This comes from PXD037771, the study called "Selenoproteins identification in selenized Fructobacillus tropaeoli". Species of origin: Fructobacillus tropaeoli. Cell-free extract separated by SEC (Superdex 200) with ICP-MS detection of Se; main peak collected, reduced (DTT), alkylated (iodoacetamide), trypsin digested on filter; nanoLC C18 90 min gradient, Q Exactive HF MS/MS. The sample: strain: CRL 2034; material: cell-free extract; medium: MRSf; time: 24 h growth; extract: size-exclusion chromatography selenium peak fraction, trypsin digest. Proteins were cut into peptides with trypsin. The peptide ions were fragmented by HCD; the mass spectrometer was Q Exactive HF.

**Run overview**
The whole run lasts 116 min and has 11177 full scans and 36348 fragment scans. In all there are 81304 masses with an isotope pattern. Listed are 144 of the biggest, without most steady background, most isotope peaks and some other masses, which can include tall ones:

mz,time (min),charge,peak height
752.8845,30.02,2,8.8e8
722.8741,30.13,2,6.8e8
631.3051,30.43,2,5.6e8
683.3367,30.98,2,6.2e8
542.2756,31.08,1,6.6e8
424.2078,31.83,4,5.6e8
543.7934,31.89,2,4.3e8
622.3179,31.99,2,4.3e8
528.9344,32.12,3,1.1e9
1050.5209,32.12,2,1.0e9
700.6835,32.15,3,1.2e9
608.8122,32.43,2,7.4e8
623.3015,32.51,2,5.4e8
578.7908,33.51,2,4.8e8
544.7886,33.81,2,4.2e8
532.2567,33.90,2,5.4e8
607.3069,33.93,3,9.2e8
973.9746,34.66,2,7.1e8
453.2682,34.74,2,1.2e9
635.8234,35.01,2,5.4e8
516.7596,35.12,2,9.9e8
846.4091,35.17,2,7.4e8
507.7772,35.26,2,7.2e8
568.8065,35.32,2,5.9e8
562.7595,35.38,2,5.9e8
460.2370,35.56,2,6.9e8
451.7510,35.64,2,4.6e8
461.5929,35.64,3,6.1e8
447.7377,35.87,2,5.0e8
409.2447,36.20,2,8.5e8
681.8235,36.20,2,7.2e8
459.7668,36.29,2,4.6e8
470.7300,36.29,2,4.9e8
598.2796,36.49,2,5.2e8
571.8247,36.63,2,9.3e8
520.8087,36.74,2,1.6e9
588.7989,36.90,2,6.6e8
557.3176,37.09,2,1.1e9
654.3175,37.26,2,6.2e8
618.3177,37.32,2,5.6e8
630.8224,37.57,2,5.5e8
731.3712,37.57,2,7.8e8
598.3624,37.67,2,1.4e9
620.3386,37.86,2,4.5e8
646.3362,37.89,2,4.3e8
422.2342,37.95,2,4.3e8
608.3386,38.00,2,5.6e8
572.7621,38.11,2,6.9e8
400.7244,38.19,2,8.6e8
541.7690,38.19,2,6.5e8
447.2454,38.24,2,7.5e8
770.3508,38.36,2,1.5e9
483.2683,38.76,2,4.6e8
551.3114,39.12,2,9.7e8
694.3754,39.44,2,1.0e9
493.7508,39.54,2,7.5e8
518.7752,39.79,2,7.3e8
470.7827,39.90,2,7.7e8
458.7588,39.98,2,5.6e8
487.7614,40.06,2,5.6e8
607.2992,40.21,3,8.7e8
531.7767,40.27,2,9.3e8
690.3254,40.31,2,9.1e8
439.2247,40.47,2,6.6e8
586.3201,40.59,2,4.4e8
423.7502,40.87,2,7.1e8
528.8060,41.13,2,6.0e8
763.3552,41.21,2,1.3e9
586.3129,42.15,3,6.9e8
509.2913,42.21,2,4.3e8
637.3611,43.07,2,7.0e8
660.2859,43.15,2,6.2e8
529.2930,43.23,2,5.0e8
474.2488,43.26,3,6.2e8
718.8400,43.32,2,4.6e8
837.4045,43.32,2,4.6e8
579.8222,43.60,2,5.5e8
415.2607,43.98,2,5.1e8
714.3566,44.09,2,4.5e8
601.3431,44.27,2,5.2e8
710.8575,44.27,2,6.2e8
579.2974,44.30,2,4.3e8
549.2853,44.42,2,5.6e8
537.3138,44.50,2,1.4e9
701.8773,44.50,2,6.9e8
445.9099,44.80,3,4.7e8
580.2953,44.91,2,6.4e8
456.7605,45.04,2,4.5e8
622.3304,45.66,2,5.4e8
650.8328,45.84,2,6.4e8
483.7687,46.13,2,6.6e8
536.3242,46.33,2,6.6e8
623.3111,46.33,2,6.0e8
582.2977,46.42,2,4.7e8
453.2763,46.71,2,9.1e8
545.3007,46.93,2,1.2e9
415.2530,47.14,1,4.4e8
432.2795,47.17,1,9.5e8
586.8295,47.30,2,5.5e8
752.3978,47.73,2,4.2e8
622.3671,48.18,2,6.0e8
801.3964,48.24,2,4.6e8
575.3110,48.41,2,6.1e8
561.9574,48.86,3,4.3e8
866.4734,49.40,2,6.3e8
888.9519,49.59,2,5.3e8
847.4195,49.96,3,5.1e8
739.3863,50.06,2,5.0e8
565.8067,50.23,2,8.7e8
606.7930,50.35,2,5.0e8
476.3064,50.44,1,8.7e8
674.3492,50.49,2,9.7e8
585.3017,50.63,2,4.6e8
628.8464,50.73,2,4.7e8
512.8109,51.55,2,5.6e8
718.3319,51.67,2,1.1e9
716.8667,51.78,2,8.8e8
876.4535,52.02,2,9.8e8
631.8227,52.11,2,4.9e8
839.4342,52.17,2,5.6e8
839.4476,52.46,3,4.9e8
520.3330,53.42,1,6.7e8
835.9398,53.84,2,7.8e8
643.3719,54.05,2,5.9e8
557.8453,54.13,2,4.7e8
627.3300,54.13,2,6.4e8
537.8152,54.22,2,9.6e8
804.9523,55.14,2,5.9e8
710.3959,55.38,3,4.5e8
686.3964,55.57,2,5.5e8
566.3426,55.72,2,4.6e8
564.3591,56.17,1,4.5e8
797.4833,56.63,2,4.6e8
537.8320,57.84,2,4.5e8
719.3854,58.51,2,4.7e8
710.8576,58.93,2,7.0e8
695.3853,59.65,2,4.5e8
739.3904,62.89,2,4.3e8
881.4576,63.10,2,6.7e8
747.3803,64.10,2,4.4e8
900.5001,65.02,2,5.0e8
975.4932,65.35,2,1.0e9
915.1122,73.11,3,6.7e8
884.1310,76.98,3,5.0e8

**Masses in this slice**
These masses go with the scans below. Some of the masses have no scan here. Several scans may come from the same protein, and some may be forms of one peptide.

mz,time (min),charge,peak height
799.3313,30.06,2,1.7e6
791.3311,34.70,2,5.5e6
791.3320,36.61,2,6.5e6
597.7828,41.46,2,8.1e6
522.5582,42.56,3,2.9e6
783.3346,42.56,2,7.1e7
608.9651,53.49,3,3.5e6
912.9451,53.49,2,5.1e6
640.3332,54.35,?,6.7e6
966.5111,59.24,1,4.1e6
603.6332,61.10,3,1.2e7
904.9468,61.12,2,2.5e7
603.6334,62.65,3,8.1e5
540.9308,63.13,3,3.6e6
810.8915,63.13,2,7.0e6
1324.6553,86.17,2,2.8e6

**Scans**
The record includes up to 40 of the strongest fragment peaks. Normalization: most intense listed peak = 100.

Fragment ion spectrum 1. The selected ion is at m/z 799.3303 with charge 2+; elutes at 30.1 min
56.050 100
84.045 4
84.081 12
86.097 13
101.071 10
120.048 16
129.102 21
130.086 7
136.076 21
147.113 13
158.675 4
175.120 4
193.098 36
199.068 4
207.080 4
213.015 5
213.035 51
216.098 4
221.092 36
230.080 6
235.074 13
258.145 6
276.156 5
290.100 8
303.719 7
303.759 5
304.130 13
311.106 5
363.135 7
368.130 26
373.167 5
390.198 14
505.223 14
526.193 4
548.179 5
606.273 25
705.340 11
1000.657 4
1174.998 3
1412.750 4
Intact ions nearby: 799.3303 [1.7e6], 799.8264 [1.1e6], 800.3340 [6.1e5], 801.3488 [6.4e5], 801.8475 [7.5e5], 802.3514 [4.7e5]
Labelled peaks: 147.113 -> y1; 276.156 -> y2; 390.198 -> y3; 505.223 -> y4; 606.273 -> y5; 705.340 -> y6; 221.092 -> b2; 368.130 -> b3; 129.102 -> y1-H2O; 130.086 -> y1-NH3; 258.145 -> y2-H2O; 373.167 -> y3-NH3; 304.130 -> b3-CH4SO; 193.098 -> a2; 363.135 -> M(+15.99)SQ internal; 84.045 -> Imm-E-H2O; 84.081 -> Imm-K-NH3; 101.071 -> Imm-Q; 136.076 -> Imm-Y
Best candidate: GYM(+15.99)SQYM(+15.99)VTDNEK
Estimated probability: 99%
Also possible: none found
Protein: Chaperonin GroEL (groEL, A0A3F3GZF0)

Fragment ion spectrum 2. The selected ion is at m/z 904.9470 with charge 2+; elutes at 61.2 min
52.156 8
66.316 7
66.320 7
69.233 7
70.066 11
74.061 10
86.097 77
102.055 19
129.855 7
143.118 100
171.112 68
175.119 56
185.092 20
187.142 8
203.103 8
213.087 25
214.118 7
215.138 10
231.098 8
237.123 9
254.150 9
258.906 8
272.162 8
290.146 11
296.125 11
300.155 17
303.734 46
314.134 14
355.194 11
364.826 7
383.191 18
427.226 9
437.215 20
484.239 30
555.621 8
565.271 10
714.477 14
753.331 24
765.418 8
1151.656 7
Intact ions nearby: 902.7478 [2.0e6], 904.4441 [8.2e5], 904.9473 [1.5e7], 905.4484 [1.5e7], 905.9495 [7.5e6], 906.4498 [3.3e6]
Labelled peaks: 175.119 -> y1; 290.146 -> y2; 437.215 -> y3; 565.271 -> y4; 753.331 -> y6; 171.112 -> b2; 300.155 -> b3; 383.191 -> b4-H2O; 484.239 -> b5-H2O; 143.118 -> a2; 272.162 -> a3; 185.092 -> TT-H2O internal; 187.142 -> TL-CO internal; 203.103 -> TT internal; 213.087 -> ET-H2O internal; 214.118 -> NV internal; 215.138 -> TL internal; 231.098 -> ET internal; 74.061 -> Imm-T; 86.097 -> Imm-L/I; 102.055 -> Imm-E
Best candidate: GIETTLNVVEGMQFDR
Estimated probability: 90%
Also possible: none found
Protein: Chaperonin GroEL (groEL, A0A3F3GZF0)

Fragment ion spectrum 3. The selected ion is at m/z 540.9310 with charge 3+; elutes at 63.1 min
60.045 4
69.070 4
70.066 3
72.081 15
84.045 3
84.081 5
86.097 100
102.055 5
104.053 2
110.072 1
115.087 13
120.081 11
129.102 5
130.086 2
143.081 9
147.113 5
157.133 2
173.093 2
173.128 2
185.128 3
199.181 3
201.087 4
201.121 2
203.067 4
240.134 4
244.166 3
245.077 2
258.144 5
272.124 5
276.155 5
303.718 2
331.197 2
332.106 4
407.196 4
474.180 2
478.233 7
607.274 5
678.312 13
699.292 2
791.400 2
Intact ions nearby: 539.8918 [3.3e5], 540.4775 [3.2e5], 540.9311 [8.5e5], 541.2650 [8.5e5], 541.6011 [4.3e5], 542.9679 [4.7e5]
Labelled peaks: 147.113 -> y1; 276.155 -> y2; 407.196 -> y3; 478.233 -> y4; 607.274 -> y5; 678.312 -> y6; 791.400 -> y7; 143.081 -> b2; 474.180 -> b5; 129.102 -> y1-H2O; 130.086 -> y1-NH3; 258.144 -> y2-H2O; 699.292 -> b8-H2O; 115.087 -> a2; 157.133 -> IA-CO internal; 173.093 -> AE-CO internal; 185.128 -> IA internal; 201.087 -> AE internal; 203.067 -> SD internal; 245.077 -> DE internal; 272.124 -> AEA internal; 332.106 -> SDE internal; 60.045 -> Imm-S; 72.081 -> Imm-V; 84.045 -> Imm-E-H2O; 84.081 -> Imm-K-NH3; 86.097 -> Imm-L/I; 102.055 -> Imm-E; 104.053 -> Imm-M
Best candidate: AASDEVGSLIAEAMEK
Estimated probability: 99%
Also possible: none found
Protein: Chaperonin GroEL (groEL, A0A3F3GZF0)

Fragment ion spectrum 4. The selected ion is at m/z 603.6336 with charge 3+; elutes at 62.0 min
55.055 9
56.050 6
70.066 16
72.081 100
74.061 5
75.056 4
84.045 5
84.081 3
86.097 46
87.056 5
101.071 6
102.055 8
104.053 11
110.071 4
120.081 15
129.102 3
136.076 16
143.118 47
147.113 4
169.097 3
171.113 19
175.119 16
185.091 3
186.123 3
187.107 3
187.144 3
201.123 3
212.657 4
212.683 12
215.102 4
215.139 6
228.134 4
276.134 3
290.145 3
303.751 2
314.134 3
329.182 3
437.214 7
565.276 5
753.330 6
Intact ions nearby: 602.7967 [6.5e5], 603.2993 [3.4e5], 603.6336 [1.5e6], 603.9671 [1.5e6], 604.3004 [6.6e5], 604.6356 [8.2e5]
The same neutral mass as scan 2, in a different charge state. Shared peaks include scan 2's b2, y1, y2, y3, y4 and y6.
Labelled peaks: 175.119 -> y1; 290.145 -> y2; 437.214 -> y3; 565.276 -> y4; 753.330 -> y6; 171.113 -> b2; 143.118 -> a2; 187.144 -> TL-CO internal; 215.139 -> TL internal; 228.134 -> LN internal; 276.134 -> QF internal; 329.182 -> TLN internal; 72.081 -> Imm-V; 74.061 -> Imm-T; 84.045 -> Imm-E-H2O; 86.097 -> Imm-L/I; 87.056 -> Imm-N; 101.071 -> Imm-Q; 102.055 -> Imm-E; 104.053 -> Imm-M; 120.081 -> Imm-F
Best candidate: GIETTLNVVEGMQFDR
Estimated probability: 90%
Also possible: none found
Protein: Chaperonin GroEL (groEL, A0A3F3GZF0)

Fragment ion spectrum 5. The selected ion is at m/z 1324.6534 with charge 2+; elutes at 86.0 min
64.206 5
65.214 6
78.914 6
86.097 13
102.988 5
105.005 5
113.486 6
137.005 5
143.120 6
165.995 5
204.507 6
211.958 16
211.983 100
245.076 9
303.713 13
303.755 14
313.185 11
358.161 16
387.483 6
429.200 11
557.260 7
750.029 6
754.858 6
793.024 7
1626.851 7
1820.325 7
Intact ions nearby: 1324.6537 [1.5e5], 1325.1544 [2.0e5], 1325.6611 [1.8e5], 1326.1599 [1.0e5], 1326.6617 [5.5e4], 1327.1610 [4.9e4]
Labelled peaks: 245.076 -> b2; 358.161 -> b3; 429.200 -> b4; 557.260 -> b5; 86.097 -> Imm-L/I
Best candidate: DEIAQIASISAASDEVGSLIAEAMEK
Estimated probability: 60%
Also possible: something unlisted - 40%
Protein: Chaperonin GroEL (groEL, A0A3F3GZF0), if the peptide is right

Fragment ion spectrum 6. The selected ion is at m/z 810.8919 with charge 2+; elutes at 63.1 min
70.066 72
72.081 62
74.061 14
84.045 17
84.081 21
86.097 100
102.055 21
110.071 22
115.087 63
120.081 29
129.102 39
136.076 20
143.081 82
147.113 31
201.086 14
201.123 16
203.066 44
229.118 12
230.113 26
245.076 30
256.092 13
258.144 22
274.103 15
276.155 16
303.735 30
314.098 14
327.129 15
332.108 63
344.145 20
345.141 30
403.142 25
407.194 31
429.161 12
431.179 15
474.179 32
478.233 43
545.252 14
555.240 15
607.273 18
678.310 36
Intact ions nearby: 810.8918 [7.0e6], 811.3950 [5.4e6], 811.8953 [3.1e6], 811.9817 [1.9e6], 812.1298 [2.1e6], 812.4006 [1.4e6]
The same neutral mass as scan 3, at another charge and at about the same time. The peaks in common include that scan's b2, b5, y1, y2, y3, y4, y5 and y6.
Labelled peaks: 147.113 -> y1; 276.155 -> y2; 407.194 -> y3; 478.233 -> y4; 607.273 -> y5; 678.310 -> y6; 143.081 -> b2; 230.113 -> b3; 345.141 -> b4; 474.179 -> b5; 129.102 -> y1-H2O; 258.144 -> y2-H2O; 327.129 -> b4-H2O; 555.240 -> b6-H2O; 115.087 -> a2; 201.086 -> AE internal; 201.123 -> SL internal; 203.066 -> SD internal; 229.118 -> EV internal; 245.076 -> DE internal; 256.092 -> ASD-H2O internal; 274.103 -> ASD internal; 314.098 -> SDE-H2O internal; 332.108 -> SDE internal; 344.145 -> DEV internal; 431.179 -> SDEV internal; 72.081 -> Imm-V; 84.045 -> Imm-E-H2O; 84.081 -> Imm-K-NH3; 86.097 -> Imm-L/I; 102.055 -> Imm-E
Best candidate: AASDEVGSLIAEAMEK
Estimated probability: 99%
Also possible: none found
Protein: Chaperonin GroEL (groEL, A0A3F3GZF0)

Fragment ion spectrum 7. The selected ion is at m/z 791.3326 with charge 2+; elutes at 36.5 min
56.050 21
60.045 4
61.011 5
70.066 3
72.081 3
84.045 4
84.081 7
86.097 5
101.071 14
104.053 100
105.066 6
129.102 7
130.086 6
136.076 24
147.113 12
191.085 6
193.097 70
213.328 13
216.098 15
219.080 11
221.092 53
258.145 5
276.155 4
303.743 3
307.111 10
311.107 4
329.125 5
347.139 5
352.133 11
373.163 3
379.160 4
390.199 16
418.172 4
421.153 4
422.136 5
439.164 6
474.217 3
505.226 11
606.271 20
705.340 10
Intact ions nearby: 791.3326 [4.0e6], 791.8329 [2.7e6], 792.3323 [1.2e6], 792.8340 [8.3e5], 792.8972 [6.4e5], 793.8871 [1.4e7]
Compared with scan 1, this peptide measures about 16.00 Da lighter. Shared peaks include scan 1's b2, y1, y2, y3, y4, y5 and y6. Moved by the same mass: scan 1's b3 to 352.133.
Labelled peaks: 147.113 -> y1; 276.155 -> y2; 390.199 -> y3; 505.226 -> y4; 606.271 -> y5; 705.340 -> y6; 221.092 -> b2; 352.133 -> b3; 439.164 -> b4; 129.102 -> y1-H2O; 130.086 -> y1-NH3; 258.145 -> y2-H2O; 421.153 -> b4-H2O; 193.097 -> a2; 191.085 -> MS-CO internal; 216.098 -> SQ internal; 219.080 -> MS internal; 311.107 -> YM(+15.99) internal; 329.125 -> MSQ-H2O internal; 347.139 -> MSQ internal; 379.160 -> SQY internal; 60.045 -> Imm-S; 72.081 -> Imm-V; 84.045 -> Imm-E-H2O; 84.081 -> Imm-K-NH3; 101.071 -> Imm-Q; 104.053 -> Imm-M; 136.076 -> Imm-Y
Best candidate: GYMSQYM(+15.99)VTDNEK
Estimated probability: 99%
Also possible: none found
Protein: Chaperonin GroEL (groEL, A0A3F3GZF0)

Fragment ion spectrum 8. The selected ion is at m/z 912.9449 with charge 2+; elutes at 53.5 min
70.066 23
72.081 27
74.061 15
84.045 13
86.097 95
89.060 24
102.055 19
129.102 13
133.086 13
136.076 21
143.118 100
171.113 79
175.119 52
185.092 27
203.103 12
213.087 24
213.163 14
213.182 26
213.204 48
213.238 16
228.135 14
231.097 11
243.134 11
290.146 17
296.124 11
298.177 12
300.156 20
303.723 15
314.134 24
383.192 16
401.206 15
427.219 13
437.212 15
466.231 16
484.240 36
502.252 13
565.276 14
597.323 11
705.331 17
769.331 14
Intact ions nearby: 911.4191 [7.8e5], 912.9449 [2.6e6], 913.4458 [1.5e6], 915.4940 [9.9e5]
Against scan 2, this peptide measures about 16.00 Da heavier. Recurring here: that scan's b2, b3, y1, y2, y3 and y4. Moved by the same mass: that scan's y6 to 769.331.
Labelled peaks: 175.119 -> y1; 290.146 -> y2; 437.212 -> y3; 565.276 -> y4; 769.331 -> y6; 171.113 -> b2; 300.156 -> b3; 401.206 -> b4; 502.252 -> b5; 705.331 -> y6-CH4SO; 383.192 -> b4-H2O; 484.240 -> b5-H2O; 597.323 -> b6-H2O; 143.118 -> a2; 185.092 -> TT-H2O internal; 203.103 -> TT internal; 213.087 -> ET-H2O internal; 228.135 -> LN internal; 231.097 -> ET internal; 243.134 -> IE internal; 72.081 -> Imm-V; 74.061 -> Imm-T; 84.045 -> Imm-E-H2O; 86.097 -> Imm-L/I; 102.055 -> Imm-E
Best candidate: GIETTLNVVEGM(+15.99)QFDR
Estimated probability: 99%
Also possible: none found
Protein: Chaperonin GroEL (groEL, A0A3F3GZF0)

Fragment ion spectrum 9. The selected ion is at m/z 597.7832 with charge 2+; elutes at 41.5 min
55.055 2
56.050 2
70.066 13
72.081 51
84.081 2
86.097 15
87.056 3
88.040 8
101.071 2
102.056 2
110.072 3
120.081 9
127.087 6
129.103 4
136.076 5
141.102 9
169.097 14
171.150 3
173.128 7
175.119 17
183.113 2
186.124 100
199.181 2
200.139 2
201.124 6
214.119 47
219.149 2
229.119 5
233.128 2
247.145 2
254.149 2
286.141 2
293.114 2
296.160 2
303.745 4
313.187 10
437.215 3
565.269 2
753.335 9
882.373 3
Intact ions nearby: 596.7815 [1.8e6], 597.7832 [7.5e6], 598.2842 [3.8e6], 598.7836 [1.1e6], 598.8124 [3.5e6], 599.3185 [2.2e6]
Relative to scan 4, this peptide measures about 614.33 Da lighter. The peaks in common include that scan's y1, y3, y4 and y6.
Labelled peaks: 175.119 -> y1; 437.215 -> y3; 565.269 -> y4; 753.335 -> y6; 882.373 -> y7; 214.119 -> b2; 313.187 -> b3; 296.160 -> b3-NH3; 87.056 -> a1; 186.124 -> a2; 201.124 -> VE-CO internal; 229.119 -> VE internal; 286.141 -> VEG internal; 72.081 -> Imm-V; 88.040 -> Imm-D; 101.071 -> Imm-Q; 102.056 -> Imm-E; 120.081 -> Imm-F
Best candidate: NVVEGMQFDR
Estimated probability: 98%
Also possible: none found
Protein: Chaperonin GroEL (groEL, A0A3F3GZF0)

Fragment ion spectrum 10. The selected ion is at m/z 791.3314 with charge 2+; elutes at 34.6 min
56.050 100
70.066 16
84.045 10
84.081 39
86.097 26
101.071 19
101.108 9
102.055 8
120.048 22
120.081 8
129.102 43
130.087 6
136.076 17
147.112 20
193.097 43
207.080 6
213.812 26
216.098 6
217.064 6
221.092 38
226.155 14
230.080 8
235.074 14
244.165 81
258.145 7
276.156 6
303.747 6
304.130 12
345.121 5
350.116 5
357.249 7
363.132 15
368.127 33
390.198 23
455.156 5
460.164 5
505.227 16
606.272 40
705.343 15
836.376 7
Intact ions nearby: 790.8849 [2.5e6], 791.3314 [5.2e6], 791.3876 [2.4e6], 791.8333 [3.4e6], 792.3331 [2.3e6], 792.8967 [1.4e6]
Same precursor as scan 7, but 2 min earlier. A modification may sit on another residue here, which would move the fragments between the two sites. Shared peaks include that scan's b2, y1, y2, y3, y4, y5 and y6.
Labelled peaks: 147.112 -> y1; 276.156 -> y2; 390.198 -> y3; 505.227 -> y4; 606.272 -> y5; 705.343 -> y6; 836.376 -> y7; 221.092 -> b2; 368.127 -> b3; 455.156 -> b4; 129.102 -> y1-H2O; 130.087 -> y1-NH3; 258.145 -> y2-H2O; 304.130 -> b3-CH4SO; 350.116 -> b3-H2O; 193.097 -> a2; 345.121 -> M(+15.99)SQ-H2O internal; 363.132 -> M(+15.99)SQ internal; 460.164 -> TDNE internal; 84.045 -> Imm-E-H2O; 84.081 -> Imm-K-NH3; 101.071 -> Imm-Q; 101.108 -> Imm-K; 102.055 -> Imm-E; 136.076 -> Imm-Y
Best candidate: GYM(+15.99)SQYMVTDNEK
Estimated probability: 99%
Also possible: none found
Protein: Chaperonin GroEL (groEL, A0A3F3GZF0)

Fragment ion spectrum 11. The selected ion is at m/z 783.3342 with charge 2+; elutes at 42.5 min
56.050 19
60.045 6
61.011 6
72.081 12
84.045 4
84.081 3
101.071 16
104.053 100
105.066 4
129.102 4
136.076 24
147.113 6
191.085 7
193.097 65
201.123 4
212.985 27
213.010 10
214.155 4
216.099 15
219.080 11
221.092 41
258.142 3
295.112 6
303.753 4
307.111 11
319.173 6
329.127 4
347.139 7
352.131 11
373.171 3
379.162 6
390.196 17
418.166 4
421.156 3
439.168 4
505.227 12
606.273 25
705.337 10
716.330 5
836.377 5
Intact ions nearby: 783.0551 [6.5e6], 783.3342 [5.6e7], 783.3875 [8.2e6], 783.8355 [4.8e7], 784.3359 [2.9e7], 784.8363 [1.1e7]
Relative to scan 10, the neutral mass is about 15.99 Da lighter. The peaks in common include scan 10's b2, y1, y3, y4, y5, y6 and y7. Moved by the same mass: scan 10's b3 to 352.131, b4 to 439.168.
Labelled peaks: 147.113 -> y1; 390.196 -> y3; 505.227 -> y4; 606.273 -> y5; 705.337 -> y6; 836.377 -> y7; 221.092 -> b2; 352.131 -> b3; 439.168 -> b4; 129.102 -> y1-H2O; 258.142 -> y2-H2O; 373.171 -> y3-NH3; 421.156 -> b4-H2O; 193.097 -> a2; 191.085 -> MS-CO internal; 201.123 -> VT internal; 216.099 -> SQ internal; 219.080 -> MS internal; 295.112 -> YM internal; 329.127 -> MSQ-H2O internal; 347.139 -> MSQ internal; 379.162 -> SQY internal; 60.045 -> Imm-S; 72.081 -> Imm-V; 84.045 -> Imm-E-H2O; 84.081 -> Imm-K-NH3; 101.071 -> Imm-Q; 104.053 -> Imm-M; 136.076 -> Imm-Y
Best candidate: GYMSQYMVTDNEK
Estimated probability: 99%
Also possible: none found
Protein: Chaperonin GroEL (groEL, A0A3F3GZF0)

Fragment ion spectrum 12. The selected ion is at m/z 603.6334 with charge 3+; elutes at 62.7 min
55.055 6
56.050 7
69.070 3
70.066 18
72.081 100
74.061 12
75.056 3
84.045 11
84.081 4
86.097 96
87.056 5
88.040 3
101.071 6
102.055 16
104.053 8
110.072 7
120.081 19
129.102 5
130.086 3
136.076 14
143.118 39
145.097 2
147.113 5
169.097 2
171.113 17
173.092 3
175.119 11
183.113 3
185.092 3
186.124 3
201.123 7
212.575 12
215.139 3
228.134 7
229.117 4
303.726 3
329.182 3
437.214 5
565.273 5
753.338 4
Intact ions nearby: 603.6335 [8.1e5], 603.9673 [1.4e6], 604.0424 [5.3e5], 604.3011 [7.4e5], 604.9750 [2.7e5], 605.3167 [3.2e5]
The same precursor as scan 4. The peaks in common include that scan's b2, y1, y3, y4 and y6.
Labelled peaks: 175.119 -> y1; 437.214 -> y3; 565.273 -> y4; 753.338 -> y6; 171.113 -> b2; 143.118 -> a2; 201.123 -> VE-CO internal; 215.139 -> TL internal; 228.134 -> LN internal; 229.117 -> VE internal; 329.182 -> TLN internal; 72.081 -> Imm-V; 74.061 -> Imm-T; 84.045 -> Imm-E-H2O; 86.097 -> Imm-L/I; 87.056 -> Imm-N; 88.040 -> Imm-D; 101.071 -> Imm-Q; 102.055 -> Imm-E; 104.053 -> Imm-M; 120.081 -> Imm-F
Best candidate: GIETTLNVVEGMQFDR
Estimated probability: 90%
Also possible: none found
Protein: Chaperonin GroEL (groEL, A0A3F3GZF0)

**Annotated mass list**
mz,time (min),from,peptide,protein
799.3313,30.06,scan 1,GYM(+15.99)SQYM(+15.99)VTDNEK,groEL
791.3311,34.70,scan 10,GYM(+15.99)SQYMVTDNEK,groEL
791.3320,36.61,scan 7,GYMSQYM(+15.99)VTDNEK,groEL
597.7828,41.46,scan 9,NVVEGMQFDR,groEL
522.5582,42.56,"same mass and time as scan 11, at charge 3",GYMSQYMVTDNEK,groEL
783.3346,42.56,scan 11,GYMSQYMVTDNEK,groEL
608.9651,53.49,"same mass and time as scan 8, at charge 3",GIETTLNVVEGM(+15.99)QFDR,groEL
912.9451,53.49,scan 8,GIETTLNVVEGM(+15.99)QFDR,groEL
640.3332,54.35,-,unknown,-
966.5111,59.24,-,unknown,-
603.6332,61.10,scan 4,GIETTLNVVEGMQFDR,groEL
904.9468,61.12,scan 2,GIETTLNVVEGMQFDR,groEL
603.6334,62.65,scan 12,GIETTLNVVEGMQFDR,groEL
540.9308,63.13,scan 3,AASDEVGSLIAEAMEK,groEL
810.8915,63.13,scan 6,AASDEVGSLIAEAMEK,groEL
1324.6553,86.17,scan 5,DEIAQIASISAASDEVGSLIAEAMEK (uncertain),"groEL, if the peptide is right"

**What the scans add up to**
- Scans 1, 2, 3, 4, 6, 7, 8, 9, 10, 11 and 12: 4 peptides of Chaperonin GroEL (groEL, A0A3F3GZF0). These scans cover residues 151-166 and 180-208 of its 540 residues. Scan 5 may belong here too.